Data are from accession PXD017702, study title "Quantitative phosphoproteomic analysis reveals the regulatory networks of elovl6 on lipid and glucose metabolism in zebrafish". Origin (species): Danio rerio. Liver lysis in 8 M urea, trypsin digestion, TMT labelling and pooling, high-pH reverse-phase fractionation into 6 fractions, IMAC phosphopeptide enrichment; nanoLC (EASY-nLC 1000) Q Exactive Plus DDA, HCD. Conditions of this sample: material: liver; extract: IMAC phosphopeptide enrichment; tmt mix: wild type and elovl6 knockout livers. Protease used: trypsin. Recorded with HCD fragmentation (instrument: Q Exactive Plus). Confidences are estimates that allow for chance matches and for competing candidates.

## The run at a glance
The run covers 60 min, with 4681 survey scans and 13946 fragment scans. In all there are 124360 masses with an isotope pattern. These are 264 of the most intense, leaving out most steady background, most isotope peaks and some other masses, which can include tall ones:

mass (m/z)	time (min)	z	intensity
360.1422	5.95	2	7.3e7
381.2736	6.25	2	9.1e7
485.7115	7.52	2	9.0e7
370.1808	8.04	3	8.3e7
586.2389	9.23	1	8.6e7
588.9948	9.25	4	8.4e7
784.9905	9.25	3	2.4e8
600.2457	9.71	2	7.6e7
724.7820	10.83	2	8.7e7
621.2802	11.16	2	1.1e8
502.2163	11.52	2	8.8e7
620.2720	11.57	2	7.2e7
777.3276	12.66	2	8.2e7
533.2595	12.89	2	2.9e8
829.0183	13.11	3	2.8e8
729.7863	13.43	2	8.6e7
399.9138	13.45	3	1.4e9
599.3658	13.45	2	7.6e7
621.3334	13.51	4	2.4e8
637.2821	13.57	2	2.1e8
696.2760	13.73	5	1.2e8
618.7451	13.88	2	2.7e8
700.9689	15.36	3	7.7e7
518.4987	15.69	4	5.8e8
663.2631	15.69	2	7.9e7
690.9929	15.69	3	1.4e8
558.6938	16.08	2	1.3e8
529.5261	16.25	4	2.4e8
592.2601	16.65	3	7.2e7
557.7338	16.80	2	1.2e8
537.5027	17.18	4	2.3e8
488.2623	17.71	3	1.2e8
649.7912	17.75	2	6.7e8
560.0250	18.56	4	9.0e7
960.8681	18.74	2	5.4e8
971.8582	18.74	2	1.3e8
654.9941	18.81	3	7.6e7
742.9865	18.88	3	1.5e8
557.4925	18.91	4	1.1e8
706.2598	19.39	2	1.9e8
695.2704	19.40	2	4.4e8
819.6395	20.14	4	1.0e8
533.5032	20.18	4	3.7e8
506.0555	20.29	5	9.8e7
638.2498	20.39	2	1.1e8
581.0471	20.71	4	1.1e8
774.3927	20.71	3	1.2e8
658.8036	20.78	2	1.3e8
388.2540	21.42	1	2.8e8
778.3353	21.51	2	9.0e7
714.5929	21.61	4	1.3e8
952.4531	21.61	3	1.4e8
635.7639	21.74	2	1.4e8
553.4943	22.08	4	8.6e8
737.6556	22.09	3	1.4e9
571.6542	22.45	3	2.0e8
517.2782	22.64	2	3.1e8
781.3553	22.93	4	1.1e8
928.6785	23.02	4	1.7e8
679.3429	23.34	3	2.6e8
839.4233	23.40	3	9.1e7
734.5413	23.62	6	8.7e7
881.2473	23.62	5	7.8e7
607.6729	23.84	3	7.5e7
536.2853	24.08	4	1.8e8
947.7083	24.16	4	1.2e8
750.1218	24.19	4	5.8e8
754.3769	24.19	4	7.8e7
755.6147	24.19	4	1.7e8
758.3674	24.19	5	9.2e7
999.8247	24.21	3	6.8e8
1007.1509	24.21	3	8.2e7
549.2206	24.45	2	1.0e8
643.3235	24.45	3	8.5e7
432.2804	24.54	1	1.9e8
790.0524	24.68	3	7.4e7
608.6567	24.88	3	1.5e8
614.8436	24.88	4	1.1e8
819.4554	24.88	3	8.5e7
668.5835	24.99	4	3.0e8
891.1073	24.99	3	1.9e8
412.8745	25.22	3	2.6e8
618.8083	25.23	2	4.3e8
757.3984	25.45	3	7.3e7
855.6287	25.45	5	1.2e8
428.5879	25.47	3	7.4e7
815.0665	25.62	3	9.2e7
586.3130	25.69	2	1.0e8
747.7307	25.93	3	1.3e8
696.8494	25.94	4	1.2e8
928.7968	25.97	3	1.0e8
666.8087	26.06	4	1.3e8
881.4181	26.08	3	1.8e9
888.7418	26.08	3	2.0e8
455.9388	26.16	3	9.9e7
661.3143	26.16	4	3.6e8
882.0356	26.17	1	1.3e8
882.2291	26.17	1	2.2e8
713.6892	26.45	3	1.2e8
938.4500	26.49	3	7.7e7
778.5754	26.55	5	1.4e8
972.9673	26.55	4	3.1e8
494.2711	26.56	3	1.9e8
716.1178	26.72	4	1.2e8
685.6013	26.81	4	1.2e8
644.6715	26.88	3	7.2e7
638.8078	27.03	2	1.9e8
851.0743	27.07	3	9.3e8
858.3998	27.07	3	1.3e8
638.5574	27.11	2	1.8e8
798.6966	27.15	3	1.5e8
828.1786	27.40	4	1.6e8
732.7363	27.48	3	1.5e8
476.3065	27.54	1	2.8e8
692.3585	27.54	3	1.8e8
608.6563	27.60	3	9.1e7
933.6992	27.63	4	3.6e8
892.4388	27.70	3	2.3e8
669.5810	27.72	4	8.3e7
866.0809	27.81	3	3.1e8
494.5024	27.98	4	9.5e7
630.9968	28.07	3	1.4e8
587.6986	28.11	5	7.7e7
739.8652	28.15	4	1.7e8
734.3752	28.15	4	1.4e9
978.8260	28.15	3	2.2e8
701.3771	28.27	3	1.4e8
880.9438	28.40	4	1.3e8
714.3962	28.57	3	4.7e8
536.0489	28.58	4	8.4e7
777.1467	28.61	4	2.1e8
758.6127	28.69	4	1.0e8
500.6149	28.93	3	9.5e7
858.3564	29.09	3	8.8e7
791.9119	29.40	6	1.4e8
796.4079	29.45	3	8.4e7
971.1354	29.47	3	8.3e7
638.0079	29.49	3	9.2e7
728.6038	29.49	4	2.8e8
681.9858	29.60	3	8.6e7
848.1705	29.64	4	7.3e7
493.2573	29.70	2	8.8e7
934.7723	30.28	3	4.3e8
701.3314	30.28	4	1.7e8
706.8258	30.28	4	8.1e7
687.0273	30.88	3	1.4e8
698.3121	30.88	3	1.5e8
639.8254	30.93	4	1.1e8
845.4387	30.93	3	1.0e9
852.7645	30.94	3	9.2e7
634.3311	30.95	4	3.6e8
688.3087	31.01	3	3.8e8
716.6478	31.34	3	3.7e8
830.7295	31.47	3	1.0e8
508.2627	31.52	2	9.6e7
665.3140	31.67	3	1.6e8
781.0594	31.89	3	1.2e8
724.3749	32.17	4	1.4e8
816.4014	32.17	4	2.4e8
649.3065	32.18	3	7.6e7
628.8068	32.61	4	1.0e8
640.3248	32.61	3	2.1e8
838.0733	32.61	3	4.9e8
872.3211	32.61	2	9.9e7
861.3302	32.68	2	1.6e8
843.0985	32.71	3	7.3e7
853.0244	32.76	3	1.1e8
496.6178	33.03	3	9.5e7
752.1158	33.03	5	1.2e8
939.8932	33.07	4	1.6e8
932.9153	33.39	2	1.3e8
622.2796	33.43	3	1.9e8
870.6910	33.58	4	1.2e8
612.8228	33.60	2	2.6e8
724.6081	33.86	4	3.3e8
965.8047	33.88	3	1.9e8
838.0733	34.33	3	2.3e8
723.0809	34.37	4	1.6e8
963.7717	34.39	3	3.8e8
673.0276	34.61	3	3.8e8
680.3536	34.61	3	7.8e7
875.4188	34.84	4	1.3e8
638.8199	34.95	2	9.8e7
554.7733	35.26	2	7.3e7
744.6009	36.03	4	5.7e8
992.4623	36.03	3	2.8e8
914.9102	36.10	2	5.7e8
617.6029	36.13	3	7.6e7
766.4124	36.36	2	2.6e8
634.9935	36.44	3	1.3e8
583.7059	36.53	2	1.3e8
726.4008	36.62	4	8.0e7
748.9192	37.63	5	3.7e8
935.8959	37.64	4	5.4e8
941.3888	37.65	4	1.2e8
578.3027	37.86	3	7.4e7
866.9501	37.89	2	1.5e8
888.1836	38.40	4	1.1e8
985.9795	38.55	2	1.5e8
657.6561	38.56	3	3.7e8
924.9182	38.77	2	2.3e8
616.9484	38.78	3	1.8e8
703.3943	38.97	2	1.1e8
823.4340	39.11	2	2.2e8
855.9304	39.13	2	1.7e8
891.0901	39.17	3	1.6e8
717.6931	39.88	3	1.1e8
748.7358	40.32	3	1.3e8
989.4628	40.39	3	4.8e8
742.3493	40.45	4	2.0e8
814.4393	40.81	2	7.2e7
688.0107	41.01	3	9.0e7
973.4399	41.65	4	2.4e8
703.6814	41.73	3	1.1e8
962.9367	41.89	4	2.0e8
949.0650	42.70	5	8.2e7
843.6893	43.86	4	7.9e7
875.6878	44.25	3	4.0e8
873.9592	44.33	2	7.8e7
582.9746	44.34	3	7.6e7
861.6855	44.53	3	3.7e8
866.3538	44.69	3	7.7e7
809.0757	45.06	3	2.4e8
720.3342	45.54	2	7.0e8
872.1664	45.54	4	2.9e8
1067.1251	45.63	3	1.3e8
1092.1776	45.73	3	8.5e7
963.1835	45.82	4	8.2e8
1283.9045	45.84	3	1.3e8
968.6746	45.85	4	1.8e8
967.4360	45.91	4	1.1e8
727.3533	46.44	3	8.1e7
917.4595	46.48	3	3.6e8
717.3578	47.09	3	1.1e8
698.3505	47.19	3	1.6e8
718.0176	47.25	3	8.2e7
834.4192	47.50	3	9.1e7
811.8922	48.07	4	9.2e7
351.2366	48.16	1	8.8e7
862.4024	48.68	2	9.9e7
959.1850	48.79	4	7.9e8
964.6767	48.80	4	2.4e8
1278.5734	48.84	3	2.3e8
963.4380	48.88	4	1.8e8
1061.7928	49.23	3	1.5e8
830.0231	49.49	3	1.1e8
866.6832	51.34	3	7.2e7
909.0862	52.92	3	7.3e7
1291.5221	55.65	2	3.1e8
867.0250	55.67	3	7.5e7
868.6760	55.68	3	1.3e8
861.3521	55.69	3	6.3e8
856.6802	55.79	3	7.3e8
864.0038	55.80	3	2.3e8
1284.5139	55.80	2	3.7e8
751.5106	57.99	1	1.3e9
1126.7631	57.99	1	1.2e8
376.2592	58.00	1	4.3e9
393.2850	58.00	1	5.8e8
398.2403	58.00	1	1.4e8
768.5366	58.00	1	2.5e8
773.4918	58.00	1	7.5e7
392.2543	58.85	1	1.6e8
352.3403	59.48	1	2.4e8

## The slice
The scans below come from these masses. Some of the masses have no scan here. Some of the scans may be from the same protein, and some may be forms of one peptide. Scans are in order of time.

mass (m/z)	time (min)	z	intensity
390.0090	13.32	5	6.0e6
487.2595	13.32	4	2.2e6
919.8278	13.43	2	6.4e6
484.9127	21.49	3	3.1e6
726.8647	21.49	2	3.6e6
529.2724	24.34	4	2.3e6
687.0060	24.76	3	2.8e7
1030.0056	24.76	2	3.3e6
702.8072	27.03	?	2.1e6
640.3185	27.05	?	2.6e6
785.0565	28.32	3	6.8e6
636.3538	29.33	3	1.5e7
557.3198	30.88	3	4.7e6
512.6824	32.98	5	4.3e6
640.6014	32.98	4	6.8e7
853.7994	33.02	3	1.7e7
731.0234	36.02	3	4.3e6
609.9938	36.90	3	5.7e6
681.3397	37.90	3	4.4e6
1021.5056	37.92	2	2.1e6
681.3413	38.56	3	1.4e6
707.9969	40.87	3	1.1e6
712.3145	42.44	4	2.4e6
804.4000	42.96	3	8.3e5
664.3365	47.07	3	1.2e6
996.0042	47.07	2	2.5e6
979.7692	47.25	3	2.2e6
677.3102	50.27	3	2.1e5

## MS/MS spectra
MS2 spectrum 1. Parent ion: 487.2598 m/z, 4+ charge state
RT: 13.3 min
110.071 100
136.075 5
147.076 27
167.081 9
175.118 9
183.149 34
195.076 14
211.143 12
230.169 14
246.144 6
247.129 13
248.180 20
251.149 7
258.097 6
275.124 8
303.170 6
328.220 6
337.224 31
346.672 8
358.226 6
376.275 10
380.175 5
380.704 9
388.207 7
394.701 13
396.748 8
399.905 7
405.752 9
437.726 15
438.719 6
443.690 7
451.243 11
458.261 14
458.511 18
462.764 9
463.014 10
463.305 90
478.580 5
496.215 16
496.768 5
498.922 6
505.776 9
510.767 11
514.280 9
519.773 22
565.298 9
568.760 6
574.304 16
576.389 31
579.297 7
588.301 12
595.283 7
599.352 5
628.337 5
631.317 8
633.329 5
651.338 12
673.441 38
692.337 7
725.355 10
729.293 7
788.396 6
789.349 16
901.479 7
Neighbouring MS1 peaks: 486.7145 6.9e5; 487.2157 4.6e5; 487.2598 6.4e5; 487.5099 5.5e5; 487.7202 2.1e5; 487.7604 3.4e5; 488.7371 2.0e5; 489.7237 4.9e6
Sequence: [TMT6plex]-QS[Phospho]SHHIHHPLSK[TMT6plex] 0.55; alternatively [TMT6plex]-QSS[Phospho]HHIHHPLSK[TMT6plex] 0.45
Protein: Anion exchange protein 2b isoform X1 (slc4a2b, A0AC58IQU2)
Ions assigned (best match): immonium H = 110.07; y2 = 463.31; y4 = 673.44; internal-PL-CO = 183.15; y4++ = 337.22; y3 = 576.39; b7-H3PO4++ = 519.77; tag ion = 230.17; internal-HH-CO = 247.13; b5-H3PO4++ = 394.70; b8-H3PO4++ = 588.30; b4-H3PO4 = 651.34; internal-PL = 211.14; b6-H3PO4++ = 451.24; y1 = 376.28; parent-H3PO4++++ M+1 = 463.01; y5++ = 405.75; b3-H3PO4 = 514.28; parent-H3PO4++++ = 462.76; y5-H2O++ = 396.75; internal-HH = 275.12; internal-HHI = 388.21; internal-HI = 251.15; y8+++ = 399.91; b6-H3PO4 = 901.48; b5++ = 443.69; b7++ = 568.76; b5-H3PO4 = 788.40; y4-H2O++ = 328.22; b1 = 358.23; y8++ = 599.35

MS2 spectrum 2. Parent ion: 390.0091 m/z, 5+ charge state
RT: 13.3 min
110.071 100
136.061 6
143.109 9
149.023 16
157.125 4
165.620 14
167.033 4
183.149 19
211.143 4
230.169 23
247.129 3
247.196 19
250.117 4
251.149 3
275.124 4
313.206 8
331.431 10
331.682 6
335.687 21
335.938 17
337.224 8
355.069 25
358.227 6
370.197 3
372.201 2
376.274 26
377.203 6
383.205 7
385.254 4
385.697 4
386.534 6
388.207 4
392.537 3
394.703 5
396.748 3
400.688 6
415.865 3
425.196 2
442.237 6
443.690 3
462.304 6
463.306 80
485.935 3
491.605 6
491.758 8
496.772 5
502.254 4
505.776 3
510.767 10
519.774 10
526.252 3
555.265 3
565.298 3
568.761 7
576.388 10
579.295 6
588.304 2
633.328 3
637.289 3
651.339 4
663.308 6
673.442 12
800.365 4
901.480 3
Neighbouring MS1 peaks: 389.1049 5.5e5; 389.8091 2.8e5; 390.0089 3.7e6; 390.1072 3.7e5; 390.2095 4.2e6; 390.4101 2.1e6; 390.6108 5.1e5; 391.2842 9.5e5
Sequence: [TMT6plex]-QSS[Phospho]HHIHHPLSK[TMT6plex] 0.50; alternatively [TMT6plex]-QS[Phospho]SHHIHHPLSK[TMT6plex] 0.50
Protein: Anion exchange protein 2b isoform X1 (slc4a2b, A0AC58IQU2)
Ions assigned (best match): immonium H = 110.07; y2 = 463.31; y1 = 376.27; tag ion = 230.17; internal-PL-CO = 183.15; y4 = 673.44; b7-H3PO4++ = 519.77; y3 = 576.39; y4++ = 337.22; b7++ = 568.76; b1 = 358.23; b5-H3PO4++ = 394.70; internal-HH = 275.12; internal-HHI = 388.21; b4-H3PO4 = 651.34; internal-PL = 211.14; internal-HH-CO = 247.13; b8++ = 637.29; b6-H3PO4 = 901.48; internal-HI = 251.15; b5++ = 443.69; y5-H2O++ = 396.75; b8-H3PO4++ = 588.30; b8+++ = 425.20

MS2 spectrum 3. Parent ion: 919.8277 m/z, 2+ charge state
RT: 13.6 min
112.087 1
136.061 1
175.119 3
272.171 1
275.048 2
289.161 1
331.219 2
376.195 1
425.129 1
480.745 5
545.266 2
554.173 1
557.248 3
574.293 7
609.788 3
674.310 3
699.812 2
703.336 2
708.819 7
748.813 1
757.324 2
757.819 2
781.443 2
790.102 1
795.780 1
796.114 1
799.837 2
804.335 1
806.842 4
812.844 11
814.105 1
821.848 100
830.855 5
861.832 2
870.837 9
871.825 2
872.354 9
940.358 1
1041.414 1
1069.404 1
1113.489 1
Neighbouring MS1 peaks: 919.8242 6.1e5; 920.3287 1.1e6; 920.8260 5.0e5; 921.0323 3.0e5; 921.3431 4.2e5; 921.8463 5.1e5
Sequence: [Acetyl]-S[Phospho]DS[Phospho]EEETREPTSGGR 0.90
Protein: CD3e molecule, epsilon associated protein (polr1g, X1WGE9)
Ions assigned: parent-H3PO4++ = 870.84; y13-H3PO4++ = 708.82; y6 = 574.29; y9++ = 480.75; y11++ = 609.79; y1 = 175.12; y12++ = 674.31; y7 = 703.34; y10++ = 545.27; y3 = 289.16; immonium R-NH3 = 112.09; y4 = 376.20

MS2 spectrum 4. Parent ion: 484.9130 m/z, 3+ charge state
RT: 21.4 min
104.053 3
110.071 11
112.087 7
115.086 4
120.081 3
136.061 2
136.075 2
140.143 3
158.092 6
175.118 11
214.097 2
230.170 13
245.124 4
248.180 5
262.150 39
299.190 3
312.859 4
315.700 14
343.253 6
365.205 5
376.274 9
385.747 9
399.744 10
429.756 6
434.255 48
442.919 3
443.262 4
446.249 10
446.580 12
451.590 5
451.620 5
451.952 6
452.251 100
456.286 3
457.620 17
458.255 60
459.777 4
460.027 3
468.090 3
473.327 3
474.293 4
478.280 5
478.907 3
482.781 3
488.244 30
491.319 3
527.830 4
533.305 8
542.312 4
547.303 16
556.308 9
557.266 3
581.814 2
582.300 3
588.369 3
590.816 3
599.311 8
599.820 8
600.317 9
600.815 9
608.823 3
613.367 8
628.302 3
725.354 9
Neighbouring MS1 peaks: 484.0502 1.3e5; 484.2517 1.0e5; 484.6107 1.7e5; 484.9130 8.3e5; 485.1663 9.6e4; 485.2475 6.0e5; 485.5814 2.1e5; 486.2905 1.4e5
Sequence: [TMT6plex]-LMRPAS[Phospho]PESR 0.99
Protein: ATPase MORC2 (morc2, Q68EG7)
Ions assigned: parent-H3PO4+++ = 452.25; b6-H3PO4++ = 434.26; y2 = 262.15; y4 = 488.24; b8-H3PO4++ = 547.30; b3++ = 315.70; tag ion = 230.17; y1 = 175.12; b5++ = 399.74; y7-H3PO4 = 725.35; b3-NH3 = 613.37; immonium R-NH3 = 112.09; y1-NH3 = 158.09; b1 = 343.25; b2 = 474.29; y2-NH3 = 245.12; b2-H2O = 456.29; b7-H3PO4++ = 482.78; y5-H3PO4 = 557.27; y6-H3PO4 = 628.30; immonium M = 104.05; b9-H3PO4++ = 590.82; parent-H2O+++ = 478.91

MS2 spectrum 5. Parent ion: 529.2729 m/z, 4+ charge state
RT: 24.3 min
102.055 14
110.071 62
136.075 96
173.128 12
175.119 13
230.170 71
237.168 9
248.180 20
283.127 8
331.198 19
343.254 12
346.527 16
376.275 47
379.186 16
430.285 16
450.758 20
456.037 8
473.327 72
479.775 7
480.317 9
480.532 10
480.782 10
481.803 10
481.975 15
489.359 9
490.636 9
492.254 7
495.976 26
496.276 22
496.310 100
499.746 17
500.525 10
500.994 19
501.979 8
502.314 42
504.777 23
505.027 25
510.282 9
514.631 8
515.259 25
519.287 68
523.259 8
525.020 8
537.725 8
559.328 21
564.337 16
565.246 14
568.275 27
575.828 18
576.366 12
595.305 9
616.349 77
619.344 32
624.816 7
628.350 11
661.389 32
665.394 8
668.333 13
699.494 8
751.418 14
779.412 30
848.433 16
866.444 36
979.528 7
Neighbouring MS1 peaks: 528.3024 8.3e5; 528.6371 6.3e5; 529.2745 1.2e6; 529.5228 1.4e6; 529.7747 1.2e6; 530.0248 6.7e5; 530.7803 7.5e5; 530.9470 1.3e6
Sequence: [TMT6plex]-LSEGYSIHSRDS[Phospho]PK[TMT6plex] 0.85; alternatively [TMT6plex]-LSEGYSIHS[Phospho]RDSPK[TMT6plex] 0.10
Protein: Proteasome subunit beta type-1 (psmb1, Q6DRF3)
Ions assigned (best match): immonium Y = 136.08; b4 = 616.35; y2 = 473.33; tag ion = 230.17; y7-H3PO4++ = 519.29; immonium H = 110.07; y1 = 376.28; b6 = 866.44; y9-H3PO4++ = 619.34; b5 = 779.41; y7++ = 568.28; parent-H3PO4++++ M+1 = 505.03; parent-H3PO4++++ = 504.78; b3 = 559.33; y6-H3PO4++ = 450.76; y8-H3PO4++ = 575.83; y6++ = 499.75; b6-H2O = 848.43; b2 = 430.29; y7+++ = 379.19; immonium E = 102.06; a5 = 751.42; y9++ = 668.33; b1 = 343.25; y2++ = 237.17; parent-NH3++++ = 525.02; y8++ = 624.82; b7 = 979.53; b11+++ = 492.25

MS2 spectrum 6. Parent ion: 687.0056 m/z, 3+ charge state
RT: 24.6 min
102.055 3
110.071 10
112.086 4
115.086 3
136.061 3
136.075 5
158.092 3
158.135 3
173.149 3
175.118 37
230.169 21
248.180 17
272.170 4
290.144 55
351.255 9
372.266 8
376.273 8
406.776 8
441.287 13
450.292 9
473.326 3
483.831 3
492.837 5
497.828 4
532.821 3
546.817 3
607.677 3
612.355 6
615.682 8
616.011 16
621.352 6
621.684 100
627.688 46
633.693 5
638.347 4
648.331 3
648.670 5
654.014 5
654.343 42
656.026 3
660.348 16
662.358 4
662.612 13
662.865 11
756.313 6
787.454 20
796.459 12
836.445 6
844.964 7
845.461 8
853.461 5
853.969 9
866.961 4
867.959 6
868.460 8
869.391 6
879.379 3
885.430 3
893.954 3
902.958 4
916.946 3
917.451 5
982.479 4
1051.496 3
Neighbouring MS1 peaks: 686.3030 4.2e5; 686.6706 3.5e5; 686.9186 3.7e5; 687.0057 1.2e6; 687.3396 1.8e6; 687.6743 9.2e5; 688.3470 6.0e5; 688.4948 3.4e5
Sequence: [TMT6plex]-K[TMT6plex]RS[Phospho]S[Phospho]ILYSTDDR 0.99
Protein: GPI alpha-1,2-mannosyltransferase 3 (pigb, Q7SXZ1)
Ions assigned: y2 = 290.14; parent-H3PO4+++ = 654.34; y1 = 175.12; tag ion = 230.17; b3-H3PO4++ = 406.78; b2++ = 372.27; b10-H3PO4++ = 836.45; y6 = 756.31; y7 = 869.39; immonium Y = 136.08; immonium R-NH3 = 112.09; y8 = 982.48; b11-H3PO4++ = 893.95; b5-H3PO4++ = 546.82; y9-H3PO4 = 1051.50; b10++ = 885.43; y1-NH3 = 158.09

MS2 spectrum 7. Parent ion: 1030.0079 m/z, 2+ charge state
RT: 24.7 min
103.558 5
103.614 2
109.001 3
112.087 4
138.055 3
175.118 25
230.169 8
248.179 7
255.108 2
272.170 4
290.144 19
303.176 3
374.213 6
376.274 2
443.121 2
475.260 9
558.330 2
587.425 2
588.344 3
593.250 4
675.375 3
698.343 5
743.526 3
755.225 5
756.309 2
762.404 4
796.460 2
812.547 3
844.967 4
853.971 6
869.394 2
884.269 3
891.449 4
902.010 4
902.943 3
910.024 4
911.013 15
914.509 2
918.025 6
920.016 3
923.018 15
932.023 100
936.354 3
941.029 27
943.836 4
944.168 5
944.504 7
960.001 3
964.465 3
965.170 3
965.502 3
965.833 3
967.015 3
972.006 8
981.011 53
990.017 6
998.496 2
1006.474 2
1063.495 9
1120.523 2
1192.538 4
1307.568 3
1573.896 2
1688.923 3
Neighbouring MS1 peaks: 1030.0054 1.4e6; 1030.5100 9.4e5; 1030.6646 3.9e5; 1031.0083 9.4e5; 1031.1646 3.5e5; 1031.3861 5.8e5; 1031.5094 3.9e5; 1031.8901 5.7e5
Same neutral mass as scan 6, in a different charge state and at about the same time. Shared peaks include that scan's y1, y2, y6 and y7.
Sequence: [TMT6plex]-K[TMT6plex]RS[Phospho]S[Phospho]ILYSTDDR 0.99
Protein: GPI alpha-1,2-mannosyltransferase 3 (pigb, Q7SXZ1)
Ions assigned: parent-H3PO4++ = 981.01; y1 = 175.12; y2 = 290.14; tag ion = 230.17; immonium R-NH3 = 112.09; y5 = 593.25; b3-H3PO4 = 812.55; b2 = 743.53; y8-H2O = 964.47; y6 = 756.31; b1 = 587.43; y7 = 869.39

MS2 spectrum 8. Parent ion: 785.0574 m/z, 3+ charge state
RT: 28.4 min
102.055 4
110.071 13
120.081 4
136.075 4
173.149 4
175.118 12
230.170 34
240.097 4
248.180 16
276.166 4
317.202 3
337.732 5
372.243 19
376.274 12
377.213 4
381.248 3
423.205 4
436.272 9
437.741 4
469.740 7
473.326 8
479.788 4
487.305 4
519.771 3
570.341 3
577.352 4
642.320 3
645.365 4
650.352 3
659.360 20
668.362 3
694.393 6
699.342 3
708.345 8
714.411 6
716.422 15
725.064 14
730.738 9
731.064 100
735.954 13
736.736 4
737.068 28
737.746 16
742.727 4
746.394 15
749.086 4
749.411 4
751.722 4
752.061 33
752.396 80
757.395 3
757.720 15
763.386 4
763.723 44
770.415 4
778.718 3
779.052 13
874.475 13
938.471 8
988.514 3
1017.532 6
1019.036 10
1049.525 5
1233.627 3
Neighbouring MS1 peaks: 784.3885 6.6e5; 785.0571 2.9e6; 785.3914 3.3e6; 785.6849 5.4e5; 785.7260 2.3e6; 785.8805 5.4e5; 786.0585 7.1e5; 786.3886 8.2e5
Sequence: [TMT6plex]-SK[TMT6plex]S[Phospho]QSSGTNPM[Oxidation]GFITTR 0.90; alternatively [TMT6plex]-SK[TMT6plex]SQS[Phospho]SGTNPM[Oxidation]GFITTR 0.05
Protein: Insulin receptor substrate 2-B (irs4b, A0A8M3B1G1)
Ions assigned (best match): parent-H3PO4+++ = 752.40; parent-CH4SO+++ = 763.72; tag ion = 230.17; b9-H3PO4++ = 659.36; b3-H3PO4++ = 372.24; parent-H2O+++ = 779.05; y8-CH4SO = 874.48; y1 = 175.12; b4-H3PO4++ = 436.27; b9++ = 708.35; y8 = 938.47; y8++ = 469.74; y6 = 694.39; b2++ = 337.73; b5-H3PO4++ = 479.79; y8-CH4SO++ = 437.74; y3 = 377.21; immonium F = 120.08; y2 = 276.17; b5-H2O++ = 519.77; b8-H2O++ = 642.32; b9-H2O++ = 699.34; y9-CH4SO = 988.51; b1 = 317.20

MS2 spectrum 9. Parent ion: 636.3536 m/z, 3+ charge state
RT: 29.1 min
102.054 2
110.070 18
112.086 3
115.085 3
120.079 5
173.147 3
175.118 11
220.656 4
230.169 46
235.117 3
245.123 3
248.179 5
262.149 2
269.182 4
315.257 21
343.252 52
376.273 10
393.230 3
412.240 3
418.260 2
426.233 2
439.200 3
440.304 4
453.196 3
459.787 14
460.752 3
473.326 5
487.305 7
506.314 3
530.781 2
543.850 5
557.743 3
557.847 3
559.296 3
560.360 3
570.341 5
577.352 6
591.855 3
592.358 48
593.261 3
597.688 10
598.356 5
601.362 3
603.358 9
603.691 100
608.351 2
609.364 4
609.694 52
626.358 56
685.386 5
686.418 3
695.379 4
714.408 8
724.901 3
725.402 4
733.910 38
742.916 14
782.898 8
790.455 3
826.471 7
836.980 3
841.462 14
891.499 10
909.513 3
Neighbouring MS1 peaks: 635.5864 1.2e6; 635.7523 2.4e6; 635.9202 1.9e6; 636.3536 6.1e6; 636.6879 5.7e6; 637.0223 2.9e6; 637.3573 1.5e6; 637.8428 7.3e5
Sequence: [TMT6plex]-LPPPQRPVS[Phospho]PPVASR 0.99
Protein: RNA-binding protein 14 (zgc:77262, Q6P0G2)
Ions assigned: parent-H3PO4+++ = 603.69; y6 = 626.36; b1 = 343.25; b9-H3PO4++ = 592.36; tag ion = 230.17; y14-H3PO4++ = 733.91; a1 = 315.26; b6++ = 459.79; y1 = 175.12; y9-H3PO4 = 891.50; y14++ = 782.90; y13-H3PO4++ = 685.39; b2 = 440.30; y7-H3PO4 = 695.38; immonium R-NH3 = 112.09; y2-NH3 = 245.12; b8++ = 557.85; y6-H2O = 608.35; y2 = 262.15

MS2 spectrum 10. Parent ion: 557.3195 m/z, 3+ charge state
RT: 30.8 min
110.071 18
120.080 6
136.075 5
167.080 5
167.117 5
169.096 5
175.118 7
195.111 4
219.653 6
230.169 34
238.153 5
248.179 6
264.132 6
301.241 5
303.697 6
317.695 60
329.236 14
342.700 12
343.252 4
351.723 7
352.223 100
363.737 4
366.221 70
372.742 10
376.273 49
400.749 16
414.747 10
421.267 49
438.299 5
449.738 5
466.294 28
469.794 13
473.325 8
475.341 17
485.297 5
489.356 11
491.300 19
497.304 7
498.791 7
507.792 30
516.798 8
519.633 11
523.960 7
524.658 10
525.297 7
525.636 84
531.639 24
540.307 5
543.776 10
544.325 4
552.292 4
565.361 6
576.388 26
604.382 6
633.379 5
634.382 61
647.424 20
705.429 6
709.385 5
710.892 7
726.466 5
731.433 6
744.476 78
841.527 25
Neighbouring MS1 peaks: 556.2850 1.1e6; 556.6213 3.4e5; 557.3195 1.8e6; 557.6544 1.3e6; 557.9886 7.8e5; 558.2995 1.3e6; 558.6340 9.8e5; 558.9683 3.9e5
Sequence: [TMT6plex]-VHVS[Phospho]PPPATVK[TMT6plex] 0.99
Protein: Zinc finger protein 839 (znf839, X1WCH5)
Ions assigned: y5 = 744.48; b5-H3PO4++ = 366.22; b4-H3PO4 = 634.38; b4-H3PO4++ = 317.70; y1 = 376.27; y6++ = 421.27; tag ion = 230.17; b2 = 466.29; y3 = 576.39; y6 = 841.53; y4 = 647.42; immonium H = 110.07; y2 = 475.34; b1 = 329.24; y7++ = 469.79; y5++ = 372.74; b6-H3PO4++ = 414.75; parent-H3PO4+++ = 524.66; b8-H3PO4++ = 498.79; b3 = 565.36; b5-H3PO4 = 731.43; internal-PP-CO = 167.12; y5-H2O = 726.47; internal-PA = 169.10; a1 = 301.24; a2 = 438.30; internal-PP = 195.11; y5-H2O++ = 363.74

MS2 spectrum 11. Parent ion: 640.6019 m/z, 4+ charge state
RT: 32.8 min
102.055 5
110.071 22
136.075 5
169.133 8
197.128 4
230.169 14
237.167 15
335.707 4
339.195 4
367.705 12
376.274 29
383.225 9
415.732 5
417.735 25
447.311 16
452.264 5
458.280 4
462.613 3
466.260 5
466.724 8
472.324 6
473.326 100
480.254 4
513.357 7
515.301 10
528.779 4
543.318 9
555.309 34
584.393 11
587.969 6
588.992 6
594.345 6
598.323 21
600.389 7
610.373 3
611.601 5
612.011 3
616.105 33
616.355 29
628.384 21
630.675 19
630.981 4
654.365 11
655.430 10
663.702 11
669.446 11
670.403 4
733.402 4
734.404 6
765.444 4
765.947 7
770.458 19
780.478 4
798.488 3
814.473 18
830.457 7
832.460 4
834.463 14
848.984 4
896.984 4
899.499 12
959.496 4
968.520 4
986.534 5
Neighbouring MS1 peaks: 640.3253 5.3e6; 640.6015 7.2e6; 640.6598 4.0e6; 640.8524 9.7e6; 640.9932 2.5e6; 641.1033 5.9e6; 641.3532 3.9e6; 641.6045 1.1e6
Sequence: [TMT6plex]-VEGIHS[Phospho]PPK[TMT6plex]YDEPVPK[TMT6plex] 0.99
Protein: Uncharacterized protein LOC777712 (si:ch211-271b14.1, A0A8M1NAN1)
Ions assigned: y2 = 473.33; parent-H3PO4++++ = 616.11; parent-H3PO4++++ M+1 = 616.36; y1 = 376.27; b6-H3PO4++ = 417.74; immonium H = 110.07; b4 = 628.38; y10++ = 814.47; y2++ = 237.17; tag ion = 230.17; b6-H3PO4 = 834.46; y4 = 669.45; b3 = 515.30; b5++ = 383.23; y10+++ = 543.32; internal-PV-CO = 169.13; b6++ = 466.72; y9++ = 765.95; a4 = 600.39; internal-PPK[TMT6plex]YD = 830.46; b11+++ = 587.97; immonium E = 102.06; b7-H3PO4++ = 466.26; immonium Y = 136.08; b12-H3PO4++ = 896.98; b2 = 458.28; internal-PPK[TMT6plex]YDE = 959.50; b11-H3PO4++ = 832.46; internal-PV = 197.13; b12+++ = 630.98; y5-H2O = 780.48; b9-H2O++ = 733.40; y11-H3PO4++ = 848.98; b5 = 765.44; b4-H2O = 610.37; y5 = 798.49

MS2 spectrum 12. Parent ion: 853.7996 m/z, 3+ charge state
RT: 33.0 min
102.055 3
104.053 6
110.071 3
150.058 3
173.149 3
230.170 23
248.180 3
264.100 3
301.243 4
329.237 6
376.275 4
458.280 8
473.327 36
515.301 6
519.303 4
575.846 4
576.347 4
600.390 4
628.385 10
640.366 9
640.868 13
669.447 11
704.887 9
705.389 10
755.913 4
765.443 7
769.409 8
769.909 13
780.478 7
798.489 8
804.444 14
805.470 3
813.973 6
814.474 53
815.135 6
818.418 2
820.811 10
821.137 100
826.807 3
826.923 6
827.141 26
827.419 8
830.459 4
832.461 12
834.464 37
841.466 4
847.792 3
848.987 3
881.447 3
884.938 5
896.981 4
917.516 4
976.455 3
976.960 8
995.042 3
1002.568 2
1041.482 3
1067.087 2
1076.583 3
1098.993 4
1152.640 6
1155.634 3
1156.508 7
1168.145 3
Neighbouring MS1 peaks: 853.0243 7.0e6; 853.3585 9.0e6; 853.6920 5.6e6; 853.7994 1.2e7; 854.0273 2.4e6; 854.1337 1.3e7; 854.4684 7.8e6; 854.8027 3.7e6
Same neutral mass as scan 11, at another charge and at about the same time. Recurring here: scan 11's b3, b4, b5, y1, y2, y4, y5 and y10++.
Sequence: [TMT6plex]-VEGIHS[Phospho]PPK[TMT6plex]YDEPVPK[TMT6plex] 0.99
Protein: Uncharacterized protein LOC777712 (si:ch211-271b14.1, A0A8M1NAN1)
Ions assigned: parent-H3PO4+++ = 821.14; y10++ = 814.47; b6-H3PO4 = 834.46; y2 = 473.33; tag ion = 230.17; b11-H3PO4++ = 832.46; y4 = 669.45; b4 = 628.39; y5 = 798.49; b2 = 458.28; y5-H2O = 780.48; b5 = 765.44; b1 = 329.24; b3 = 515.30; a4 = 600.39; internal-PPK[TMT6plex]YD = 830.46; b12-H3PO4++ = 896.98; y1 = 376.28; y12-H3PO4++ = 917.52; a1 = 301.24; immonium H = 110.07; y11-H3PO4++ = 848.99; b14-H3PO4++ = 995.04; immonium E = 102.06; b11++ = 881.45; y10-H2O++ = 805.47; y7 = 1076.58; parent-H2O+++ = 847.79; y15-H3PO4++ = 1067.09; y14-H3PO4++ = 1002.57

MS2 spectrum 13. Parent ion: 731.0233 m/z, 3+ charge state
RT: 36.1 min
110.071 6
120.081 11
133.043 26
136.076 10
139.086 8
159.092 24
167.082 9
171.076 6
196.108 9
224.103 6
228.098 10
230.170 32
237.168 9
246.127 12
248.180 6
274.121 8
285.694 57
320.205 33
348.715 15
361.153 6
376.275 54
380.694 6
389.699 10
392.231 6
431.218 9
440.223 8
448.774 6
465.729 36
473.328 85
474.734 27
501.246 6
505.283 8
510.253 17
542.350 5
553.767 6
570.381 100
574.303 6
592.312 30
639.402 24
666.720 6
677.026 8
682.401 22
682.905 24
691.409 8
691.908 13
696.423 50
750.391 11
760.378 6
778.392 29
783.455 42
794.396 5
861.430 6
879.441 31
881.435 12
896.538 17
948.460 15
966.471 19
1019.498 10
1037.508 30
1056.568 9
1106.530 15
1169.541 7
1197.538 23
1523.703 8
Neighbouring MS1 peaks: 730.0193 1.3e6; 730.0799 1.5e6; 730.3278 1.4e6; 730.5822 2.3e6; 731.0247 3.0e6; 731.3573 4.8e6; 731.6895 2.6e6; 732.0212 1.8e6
Sequence: [TMT6plex]-SSTSWTSAC[Carbamidomethyl]LSGS[Phospho]PPK[TMT6plex] 0.99
Protein: Tether containing UBX domain for GLUT4 (aspscr1, Q568S9)
Ions assigned: y3 = 570.38; y2 = 473.33; y3++ = 285.69; y1 = 376.28; y5-H3PO4 = 696.42; y6-H3PO4 = 783.46; y4-H3PO4++ = 320.21; tag ion = 230.17; b6 = 879.44; b4 = 592.31; b8 = 1037.51; b5 = 778.39; immonium C(cam) = 133.04; y4-H3PO4 = 639.40; immonium W = 159.09; b9 = 1197.54; b7 = 966.47; y7-H3PO4 = 896.54; y5-H3PO4++ = 348.72; b7-H2O = 948.46; internal-C[Carbamidomethyl]L-CO = 246.13; y6 = 881.44; b8-H2O = 1019.50; y2++ = 237.17; y8-H3PO4 = 1056.57; b3 = 505.28; b13-H3PO4 = 1523.70; internal-C[Carbamidomethyl]L = 274.12; a9 = 1169.54; b6-H2O = 861.43; b5-H2O = 760.38; b4-H2O = 574.30; y6-H3PO4++ = 392.23; internal-C[Carbamidomethyl]LS = 361.15; y7-H3PO4++ = 448.77; y5 = 794.40

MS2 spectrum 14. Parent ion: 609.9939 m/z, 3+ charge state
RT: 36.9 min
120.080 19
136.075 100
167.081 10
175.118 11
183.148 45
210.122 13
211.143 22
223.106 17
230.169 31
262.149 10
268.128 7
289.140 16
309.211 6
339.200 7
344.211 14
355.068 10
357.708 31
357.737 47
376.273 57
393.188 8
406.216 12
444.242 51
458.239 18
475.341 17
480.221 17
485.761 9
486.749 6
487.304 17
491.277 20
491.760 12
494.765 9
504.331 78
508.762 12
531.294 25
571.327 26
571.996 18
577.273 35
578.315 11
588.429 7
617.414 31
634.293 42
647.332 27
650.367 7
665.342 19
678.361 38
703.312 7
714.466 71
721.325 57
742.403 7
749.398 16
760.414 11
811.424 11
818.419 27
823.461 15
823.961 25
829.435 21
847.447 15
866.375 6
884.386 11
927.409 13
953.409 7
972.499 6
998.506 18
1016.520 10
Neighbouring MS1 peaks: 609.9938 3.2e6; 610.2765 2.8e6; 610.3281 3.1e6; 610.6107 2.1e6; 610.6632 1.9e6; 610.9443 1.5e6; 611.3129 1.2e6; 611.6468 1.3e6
Sequence: [TMT6plex]-EATFAS[Phospho]PTPLQK[TMT6plex] 0.98
Protein: CD3e molecule, epsilon associated protein (polr1g, X1WGE9)
Ions assigned: y2 = 504.33; y4 = 714.47; y1 = 376.27; y4++ = 357.74; b4 = 678.36; tag ion = 230.17; y3 = 617.41; b6-H3PO4 = 818.42; b3 = 531.29; immonium F = 120.08; y2-NH3 = 487.30; b5 = 749.40; b8-H3PO4 = 1016.52; a4 = 650.37; internal-PLQ = 339.20; y3++ = 309.21

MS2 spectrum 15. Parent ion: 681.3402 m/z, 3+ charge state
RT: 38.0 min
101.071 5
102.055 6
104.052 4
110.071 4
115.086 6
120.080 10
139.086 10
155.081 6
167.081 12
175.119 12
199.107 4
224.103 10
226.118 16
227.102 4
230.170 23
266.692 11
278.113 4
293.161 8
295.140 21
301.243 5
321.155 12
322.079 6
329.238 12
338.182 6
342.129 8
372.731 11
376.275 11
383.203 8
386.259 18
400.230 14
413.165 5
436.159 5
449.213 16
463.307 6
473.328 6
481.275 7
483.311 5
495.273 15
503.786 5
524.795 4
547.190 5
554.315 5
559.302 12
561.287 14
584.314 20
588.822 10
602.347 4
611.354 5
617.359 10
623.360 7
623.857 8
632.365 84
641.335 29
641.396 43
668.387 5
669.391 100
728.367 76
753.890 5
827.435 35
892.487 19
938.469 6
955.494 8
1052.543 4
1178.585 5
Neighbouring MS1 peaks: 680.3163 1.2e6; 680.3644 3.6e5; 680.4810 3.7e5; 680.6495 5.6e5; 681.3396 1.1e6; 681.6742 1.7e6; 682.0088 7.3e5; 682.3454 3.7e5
Sequence: [TMT6plex]-VGPWPGS[Phospho]PQVSGPSPGAR 0.99
Protein: Mediator of RNA polymerase II transcription subunit 14 (med14, A0A8M1PFL7)
Ions assigned: b4 = 669.39; y8 = 728.37; a4 = 641.40; y9 = 827.44; y7 = 641.34; tag ion = 230.17; y6 = 584.31; b7-H3PO4 = 892.49; b2 = 386.26; internal-PQ = 226.12; y4 = 400.23; y12-H3PO4++ = 561.29; b1 = 329.24; y1 = 175.12; y4-NH3 = 383.20; y10 = 955.49; y10-NH3 = 938.47; internal-GP = 155.08; internal-PGS[Phospho] = 322.08; y13-H3PO4 = 1178.59; immonium Q = 101.07; b3 = 483.31; a1 = 301.24; internal-PGS[Phospho]PQ = 547.19; y11 = 1052.54

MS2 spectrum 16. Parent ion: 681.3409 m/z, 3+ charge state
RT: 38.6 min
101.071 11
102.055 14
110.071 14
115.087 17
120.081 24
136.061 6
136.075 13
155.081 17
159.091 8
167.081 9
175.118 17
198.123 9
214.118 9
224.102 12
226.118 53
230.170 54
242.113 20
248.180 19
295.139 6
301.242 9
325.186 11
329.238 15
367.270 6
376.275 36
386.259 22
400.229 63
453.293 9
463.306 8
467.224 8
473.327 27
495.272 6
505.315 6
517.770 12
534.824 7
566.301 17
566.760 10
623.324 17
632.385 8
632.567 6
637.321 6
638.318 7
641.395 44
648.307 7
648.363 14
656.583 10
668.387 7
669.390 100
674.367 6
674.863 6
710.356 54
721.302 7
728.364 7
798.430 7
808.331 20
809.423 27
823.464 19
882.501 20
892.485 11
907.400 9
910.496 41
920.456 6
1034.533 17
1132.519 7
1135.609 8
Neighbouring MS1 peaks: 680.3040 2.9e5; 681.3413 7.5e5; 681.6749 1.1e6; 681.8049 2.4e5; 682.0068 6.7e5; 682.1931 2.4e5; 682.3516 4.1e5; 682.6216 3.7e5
Same precursor as scan 15. A modification may sit on another residue here, which would move the fragments between the two sites. Shared peaks include scan 15's b1, b2, b4, y1 and y4.
Sequence: [TMT6plex]-VGPWPGSPQVSGPS[Phospho]PGAR 0.99
Protein: Mediator of RNA polymerase II transcription subunit 14 (med14, A0A8M1PFL7)
Ions assigned: b4 = 669.39; y4 = 400.23; tag ion = 230.17; y8-H3PO4 = 710.36; internal-PQ = 226.12; a4 = 641.40; b7 = 910.50; y9-H3PO4 = 809.42; b2 = 386.26; y8 = 808.33; internal-PGS = 242.11; a7 = 882.50; b6 = 823.46; y6-H3PO4 = 566.30; internal-GP = 155.08; y7-H3PO4 = 623.32; y1 = 175.12; y11-H3PO4 = 1034.53; b1 = 329.24; y11-H3PO4++ = 517.77; internal-PGS-H2O = 224.10; b7-H2O = 892.49; immonium Q = 101.07; internal-PQV = 325.19; y11++ = 566.76; internal-PQ-CO = 198.12; y9 = 907.40; a1 = 301.24; b9 = 1135.61; internal-PGSPQ = 467.22; immonium W = 159.09; y14-H3PO4++ = 638.32; y7 = 721.30; y11 = 1132.52

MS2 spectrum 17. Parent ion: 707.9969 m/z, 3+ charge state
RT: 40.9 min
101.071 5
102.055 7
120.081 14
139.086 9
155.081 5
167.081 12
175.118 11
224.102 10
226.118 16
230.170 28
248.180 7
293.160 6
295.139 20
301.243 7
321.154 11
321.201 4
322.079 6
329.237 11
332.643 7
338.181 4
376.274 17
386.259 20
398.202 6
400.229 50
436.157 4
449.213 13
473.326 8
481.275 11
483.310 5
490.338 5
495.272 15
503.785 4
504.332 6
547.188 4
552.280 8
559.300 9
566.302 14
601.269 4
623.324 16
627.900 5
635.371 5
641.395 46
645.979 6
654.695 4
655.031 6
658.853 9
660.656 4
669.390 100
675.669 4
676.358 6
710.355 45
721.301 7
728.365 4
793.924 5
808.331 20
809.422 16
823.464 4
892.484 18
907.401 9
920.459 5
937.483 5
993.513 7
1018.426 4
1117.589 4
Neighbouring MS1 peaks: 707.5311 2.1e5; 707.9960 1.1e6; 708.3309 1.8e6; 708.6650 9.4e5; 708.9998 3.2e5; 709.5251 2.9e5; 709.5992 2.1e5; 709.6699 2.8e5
Compared with scan 16, this peptide measures about 79.97 Da heavier. Shared peaks include that scan's b2, b4, b6, y1, y4, y7, y8 and y9.
Sequence: [TMT6plex]-VGPWPGS[Phospho]PQVSGPS[Phospho]PGAR 0.99
Protein: Mediator of RNA polymerase II transcription subunit 14 (med14, A0A8M1PFL7)
Ions assigned: b4 = 669.39; y4 = 400.23; a4 = 641.40; y8-H3PO4 = 710.36; tag ion = 230.17; b2 = 386.26; y8 = 808.33; b7-H3PO4 = 892.48; y7-H3PO4 = 623.32; y9-H3PO4 = 809.42; internal-PQ = 226.12; y6-H3PO4 = 566.30; b1 = 329.24; y1 = 175.12; y9 = 907.40; y6++ = 332.64; y7 = 721.30; a1 = 301.24; internal-PGS[Phospho] = 322.08; b3 = 483.31; immonium Q = 101.07; internal-GP = 155.08; y10-H3PO4 = 937.48; b9-H3PO4 = 1117.59; internal-PGS[Phospho]PQ = 547.19; b6 = 823.46; y10-NH3 = 1018.43; y12-H3PO4++ = 601.27

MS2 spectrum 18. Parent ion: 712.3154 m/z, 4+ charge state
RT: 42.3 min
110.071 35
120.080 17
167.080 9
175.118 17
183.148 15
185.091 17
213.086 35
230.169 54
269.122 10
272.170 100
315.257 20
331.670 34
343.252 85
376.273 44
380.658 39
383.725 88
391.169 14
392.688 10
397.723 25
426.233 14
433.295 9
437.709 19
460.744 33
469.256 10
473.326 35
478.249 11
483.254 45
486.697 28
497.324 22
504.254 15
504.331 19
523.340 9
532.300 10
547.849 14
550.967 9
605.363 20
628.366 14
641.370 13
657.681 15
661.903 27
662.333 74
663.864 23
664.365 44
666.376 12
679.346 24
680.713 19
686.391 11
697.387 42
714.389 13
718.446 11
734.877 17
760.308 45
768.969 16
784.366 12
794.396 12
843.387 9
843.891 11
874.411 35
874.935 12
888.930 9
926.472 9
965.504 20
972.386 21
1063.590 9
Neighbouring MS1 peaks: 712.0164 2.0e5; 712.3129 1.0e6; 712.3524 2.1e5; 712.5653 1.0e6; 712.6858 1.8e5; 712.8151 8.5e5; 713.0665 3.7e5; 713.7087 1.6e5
Sequence: [TMT6plex]-IPGMS[Phospho]PGNPSLHS[Phospho]PIPDPSHS[Phospho]PR 0.75; alternatively [TMT6plex]-IPGMS[Phospho]PGNPS[Phospho]LHSPIPDPSHS[Phospho]PR 0.10
Protein: Mediator of RNA polymerase II transcription subunit 14 (med14, A0A8M1PFL7)
Ions assigned (best match): y2 = 272.17; b1 = 343.25; y6-H3PO4 = 662.33; tag ion = 230.17; y6 = 760.31; b5-H3PO4 = 697.39; y6++ = 380.66; immonium H = 110.07; internal-PD = 213.09; b6-H2O = 874.41; y6-H3PO4++ = 331.67; y8++ = 486.70; b3 = 497.32; y8 = 972.39; a1 = 315.26; b8-H3PO4 = 965.50; y8-H3PO4++ = 437.71; internal-PS = 185.09; y1 = 175.12; b4 = 628.37; y4-H3PO4 = 478.25; y15-H3PO4++ M+1 = 843.89; internal-PGN = 269.12; b15-H3PO4++ = 888.93; internal-PS-H2O = 167.08; y15-H3PO4++ = 843.39

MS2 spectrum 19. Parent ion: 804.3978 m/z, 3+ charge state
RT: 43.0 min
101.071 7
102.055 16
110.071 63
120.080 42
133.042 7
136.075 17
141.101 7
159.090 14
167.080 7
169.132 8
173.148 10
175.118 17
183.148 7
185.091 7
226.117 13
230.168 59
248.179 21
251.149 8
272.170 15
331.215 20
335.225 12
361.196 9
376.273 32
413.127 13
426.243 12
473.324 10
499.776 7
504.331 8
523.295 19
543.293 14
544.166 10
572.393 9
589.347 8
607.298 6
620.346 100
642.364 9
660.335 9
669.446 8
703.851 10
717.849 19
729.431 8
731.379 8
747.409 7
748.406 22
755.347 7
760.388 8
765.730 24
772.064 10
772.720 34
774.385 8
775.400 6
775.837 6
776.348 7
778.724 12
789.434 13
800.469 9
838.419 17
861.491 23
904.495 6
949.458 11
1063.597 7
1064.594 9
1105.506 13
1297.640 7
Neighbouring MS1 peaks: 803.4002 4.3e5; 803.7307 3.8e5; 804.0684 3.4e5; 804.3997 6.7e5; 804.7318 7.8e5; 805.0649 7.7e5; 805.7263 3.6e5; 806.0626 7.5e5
Sequence: [TMT6plex]-TPDVFC[Carbamidomethyl]SS[Phospho]PLHLQPPPPGR 0.70; alternatively [TMT6plex]-TPDVFC[Carbamidomethyl]S[Phospho]SPLHLQPPPPGR 0.25
Protein: Son of sevenless homolog 1 isoform X1 (sos1, A0AC58GQI5)
Ions assigned (best match): y6 = 620.35; immonium H = 110.07; tag ion = 230.17; immonium F = 120.08; y8 = 861.49; y7 = 748.41; b1 = 331.22; y5 = 523.30; y1 = 175.12; b3 = 543.29; b5 = 789.43; b8-H3PO4 = 1105.51; internal-QP = 226.12; y4 = 426.24; b6 = 949.46; b4 = 642.36; internal-LH = 251.15; y7-NH3 = 731.38; immonium C(cam) = 133.04; immonium Q = 101.07; y9++ = 499.78; b11++ = 775.84

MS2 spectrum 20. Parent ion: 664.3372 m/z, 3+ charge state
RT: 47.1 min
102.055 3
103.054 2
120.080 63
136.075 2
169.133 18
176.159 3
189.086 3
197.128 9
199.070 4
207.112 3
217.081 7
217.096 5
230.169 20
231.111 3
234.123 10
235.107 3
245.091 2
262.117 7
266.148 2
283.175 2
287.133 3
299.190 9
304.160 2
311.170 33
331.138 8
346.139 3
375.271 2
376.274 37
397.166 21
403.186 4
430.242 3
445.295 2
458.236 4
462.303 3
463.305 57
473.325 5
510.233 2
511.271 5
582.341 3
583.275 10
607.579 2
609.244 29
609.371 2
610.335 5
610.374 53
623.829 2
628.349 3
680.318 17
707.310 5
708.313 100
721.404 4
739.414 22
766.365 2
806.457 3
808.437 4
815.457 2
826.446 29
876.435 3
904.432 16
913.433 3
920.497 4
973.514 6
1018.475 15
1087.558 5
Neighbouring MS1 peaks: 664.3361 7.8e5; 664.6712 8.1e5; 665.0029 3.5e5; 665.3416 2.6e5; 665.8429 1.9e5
Sequence: [TMT6plex]-S[Phospho]PDVPVNFSEFSK[TMT6plex] 0.99
Protein: High mobility group protein B2 (hmgb2b, Q66IB6)
Ions assigned: b4 = 708.31; immonium F = 120.08; y2 = 463.31; y3 = 610.37; y1 = 376.27; internal-PVN = 311.17; b3 = 609.24; y5 = 826.45; y4 = 739.41; b1 = 397.17; tag ion = 230.17; internal-VP-CO = 169.13; a4 = 680.32; b6 = 904.43; b7 = 1018.48; internal-NF-CO = 234.12; internal-VP = 197.13; internal-NF = 262.12; internal-SE = 217.08; y6 = 973.51; b4-H3PO4 = 610.34; internal-FS-H2O = 217.10; b3-H3PO4 = 511.27; y7 = 1087.56; y5-H2O = 808.44; y4-H2O = 721.40; internal-PVNF = 458.24; internal-SE-H2O = 199.07; b7-H3PO4 = 920.50; b6-H3PO4 = 806.46; immonium E = 102.06; internal-FS = 235.11; a6 = 876.44; internal-FS-CO = 207.11; internal-SE-CO = 189.09; y2-H2O = 445.30

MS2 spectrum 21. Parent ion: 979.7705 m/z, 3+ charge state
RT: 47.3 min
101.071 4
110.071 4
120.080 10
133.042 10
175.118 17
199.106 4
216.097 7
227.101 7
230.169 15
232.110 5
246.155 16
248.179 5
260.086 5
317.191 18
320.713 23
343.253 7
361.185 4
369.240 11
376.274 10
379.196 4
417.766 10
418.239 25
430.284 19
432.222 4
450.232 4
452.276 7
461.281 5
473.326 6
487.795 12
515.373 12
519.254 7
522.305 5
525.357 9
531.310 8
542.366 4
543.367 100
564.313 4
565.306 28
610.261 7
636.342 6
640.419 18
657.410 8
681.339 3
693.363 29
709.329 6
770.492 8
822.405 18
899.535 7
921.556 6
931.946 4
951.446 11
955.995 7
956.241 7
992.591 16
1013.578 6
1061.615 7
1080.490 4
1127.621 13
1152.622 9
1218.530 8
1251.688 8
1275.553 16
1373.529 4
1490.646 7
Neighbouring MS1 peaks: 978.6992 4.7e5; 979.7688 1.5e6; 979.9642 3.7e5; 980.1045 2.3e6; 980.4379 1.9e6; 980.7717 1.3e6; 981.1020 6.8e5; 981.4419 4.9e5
Sequence: [TMT6plex]-LSLPPPSAC[Carbamidomethyl]VSQGS[Phospho]S[Phospho]EEEGAFTAAR 0.80; alternatively [TMT6plex]-LSLPPPSAC[Carbamidomethyl]VS[Phospho]QGSS[Phospho]EEEGAFTAAR 0.10; alternatively [TMT6plex]-LSLPPPSAC[Carbamidomethyl]VS[Phospho]QGS[Phospho]SEEEGAFTAAR 0.05
Protein: Lariat debranching enzyme (dbr1, Q7T3E4)
Ions assigned (best match): b3 = 543.37; y7 = 693.36; y5 = 565.31; y4 = 418.24; b2 = 430.28; y3 = 317.19; y8 = 822.41; b4 = 640.42; y1 = 175.12; y2 = 246.16; b8 = 992.59; tag ion = 230.17; a3 = 515.37; y9 = 951.45; immonium F = 120.08; immonium C(cam) = 133.04; b3-H2O = 525.36; b9 = 1152.62; b10 = 1251.69; b1 = 343.25; internal-SQ = 216.10; internal-PPPSAC[Carbamidomethyl] = 610.26; y6 = 636.34; b7 = 921.56; y13-H3PO4 = 1373.53; internal-PPPSA = 450.23; internal-PPPS = 379.20; immonium Q = 101.07; y10 = 1080.49

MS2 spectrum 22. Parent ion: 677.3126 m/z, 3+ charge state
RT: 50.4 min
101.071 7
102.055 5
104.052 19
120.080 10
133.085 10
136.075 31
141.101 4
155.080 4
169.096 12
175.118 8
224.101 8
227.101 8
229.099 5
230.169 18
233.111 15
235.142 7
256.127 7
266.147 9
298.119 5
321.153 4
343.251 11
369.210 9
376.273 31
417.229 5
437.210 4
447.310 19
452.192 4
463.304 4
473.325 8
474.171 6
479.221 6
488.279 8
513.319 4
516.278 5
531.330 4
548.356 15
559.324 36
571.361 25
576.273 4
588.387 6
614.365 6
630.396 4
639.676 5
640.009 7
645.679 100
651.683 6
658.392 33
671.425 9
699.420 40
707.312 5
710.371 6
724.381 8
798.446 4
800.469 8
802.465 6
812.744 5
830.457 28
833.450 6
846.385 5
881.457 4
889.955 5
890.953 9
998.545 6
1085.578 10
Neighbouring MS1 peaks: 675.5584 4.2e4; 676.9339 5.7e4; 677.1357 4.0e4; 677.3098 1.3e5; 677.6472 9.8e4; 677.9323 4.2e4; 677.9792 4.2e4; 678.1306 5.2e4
Sequence: [TMT6plex]-ILDQMPASPGS[Phospho]PMYVD 0.75; alternatively [TMT6plex]-ILDQMPASPGSPMY[Phospho]VD 0.10
Protein: mitogen-activated protein kinase kinase (map2k4b, A0A8M9QMM1)
Ions assigned (best match): b4 = 699.42; immonium Y = 136.08; b5 = 830.46; b3 = 571.36; immonium M = 104.05; tag ion = 230.17; y2 = 233.11; b1 = 343.25; b8 = 1085.58; a4 = 671.43; immonium Q = 101.07; internal-PAS = 256.13; a5 = 802.47; b7 = 998.55

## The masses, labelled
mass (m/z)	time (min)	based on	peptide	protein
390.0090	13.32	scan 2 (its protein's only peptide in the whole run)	[TMT6plex]-QSS[Phospho]HHIHHPLSK[TMT6plex] (site uncertain)	slc4a2b (rests on one peptide)
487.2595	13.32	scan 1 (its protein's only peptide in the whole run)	[TMT6plex]-QS[Phospho]SHHIHHPLSK[TMT6plex] (site uncertain)	slc4a2b (rests on one peptide)
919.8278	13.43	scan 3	[Acetyl]-S[Phospho]DS[Phospho]EEETREPTSGGR	polr1g
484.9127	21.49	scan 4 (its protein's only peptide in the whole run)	[TMT6plex]-LMRPAS[Phospho]PESR	morc2 (rests on one peptide)
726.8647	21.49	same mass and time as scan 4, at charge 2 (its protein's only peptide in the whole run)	[TMT6plex]-LMRPAS[Phospho]PESR	morc2 (rests on one peptide)
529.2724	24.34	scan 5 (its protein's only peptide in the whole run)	[TMT6plex]-LSEGYSIHSRDS[Phospho]PK[TMT6plex] (site uncertain)	psmb1 (rests on one peptide)
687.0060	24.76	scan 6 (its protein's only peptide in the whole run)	[TMT6plex]-K[TMT6plex]RS[Phospho]S[Phospho]ILYSTDDR	pigb (rests on one peptide)
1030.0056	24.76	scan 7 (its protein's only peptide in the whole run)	[TMT6plex]-K[TMT6plex]RS[Phospho]S[Phospho]ILYSTDDR	pigb (rests on one peptide)
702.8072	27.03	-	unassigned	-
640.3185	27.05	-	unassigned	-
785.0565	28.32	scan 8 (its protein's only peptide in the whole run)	[TMT6plex]-SK[TMT6plex]S[Phospho]QSSGTNPM[Oxidation]GFITTR (site uncertain)	irs4b (rests on one peptide)
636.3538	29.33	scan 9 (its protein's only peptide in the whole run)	[TMT6plex]-LPPPQRPVS[Phospho]PPVASR	RNA-binding protein 14 (Q6P0G2) (rests on one peptide)
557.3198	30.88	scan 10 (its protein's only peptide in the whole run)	[TMT6plex]-VHVS[Phospho]PPPATVK[TMT6plex]	znf839 (rests on one peptide)
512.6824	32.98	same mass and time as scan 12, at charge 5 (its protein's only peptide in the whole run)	[TMT6plex]-VEGIHS[Phospho]PPK[TMT6plex]YDEPVPK[TMT6plex]	si:ch211-271b14.1 (rests on one peptide)
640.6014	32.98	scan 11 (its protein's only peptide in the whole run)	[TMT6plex]-VEGIHS[Phospho]PPK[TMT6plex]YDEPVPK[TMT6plex]	si:ch211-271b14.1 (rests on one peptide)
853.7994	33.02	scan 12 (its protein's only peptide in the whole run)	[TMT6plex]-VEGIHS[Phospho]PPK[TMT6plex]YDEPVPK[TMT6plex]	si:ch211-271b14.1 (rests on one peptide)
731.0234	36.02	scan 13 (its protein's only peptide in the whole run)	[TMT6plex]-SSTSWTSAC[Carbamidomethyl]LSGS[Phospho]PPK[TMT6plex]	aspscr1 (rests on one peptide)
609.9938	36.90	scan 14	[TMT6plex]-EATFAS[Phospho]PTPLQK[TMT6plex]	polr1g
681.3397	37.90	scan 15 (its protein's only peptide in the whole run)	[TMT6plex]-VGPWPGS[Phospho]PQVSGPSPGAR	med14 (rests on one peptide)
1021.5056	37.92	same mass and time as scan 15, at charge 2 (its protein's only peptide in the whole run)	[TMT6plex]-VGPWPGS[Phospho]PQVSGPSPGAR	med14 (rests on one peptide)
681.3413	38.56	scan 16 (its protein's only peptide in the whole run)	[TMT6plex]-VGPWPGSPQVSGPS[Phospho]PGAR	med14 (rests on one peptide)
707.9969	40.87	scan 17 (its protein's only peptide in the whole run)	[TMT6plex]-VGPWPGS[Phospho]PQVSGPS[Phospho]PGAR	med14 (rests on one peptide)
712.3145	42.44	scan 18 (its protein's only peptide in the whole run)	[TMT6plex]-IPGMS[Phospho]PGNPSLHS[Phospho]PIPDPSHS[Phospho]PR (site uncertain)	med14 (rests on one peptide)
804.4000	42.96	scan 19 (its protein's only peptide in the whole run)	[TMT6plex]-TPDVFC[Carbamidomethyl]SS[Phospho]PLHLQPPPPGR (site uncertain)	sos1 (rests on one peptide)
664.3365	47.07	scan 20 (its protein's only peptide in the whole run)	[TMT6plex]-S[Phospho]PDVPVNFSEFSK[TMT6plex]	hmgb2b (rests on one peptide)
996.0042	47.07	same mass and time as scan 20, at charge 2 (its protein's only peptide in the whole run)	[TMT6plex]-S[Phospho]PDVPVNFSEFSK[TMT6plex]	hmgb2b (rests on one peptide)
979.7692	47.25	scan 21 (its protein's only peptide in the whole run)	[TMT6plex]-LSLPPPSAC[Carbamidomethyl]VSQGS[Phospho]S[Phospho]EEEGAFTAAR (site uncertain)	dbr1 (rests on one peptide)
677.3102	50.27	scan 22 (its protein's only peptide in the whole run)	[TMT6plex]-ILDQMPASPGS[Phospho]PMYVD (site uncertain)	map2k4b (rests on one peptide)

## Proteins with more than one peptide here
- Scans 3 and 14: 2 peptides of CD3e molecule, epsilon associated protein (polr1g, X1WGE9). These scans cover residues 2-16 and 168-179 of its 291 residues.
- Scans 15, 16, 17 and 18: 2 peptides of Mediator of RNA polymerase II transcription subunit 14 (med14, A0A8M1PFL7). These scans cover residues 1078-1118 of its 1422 residues.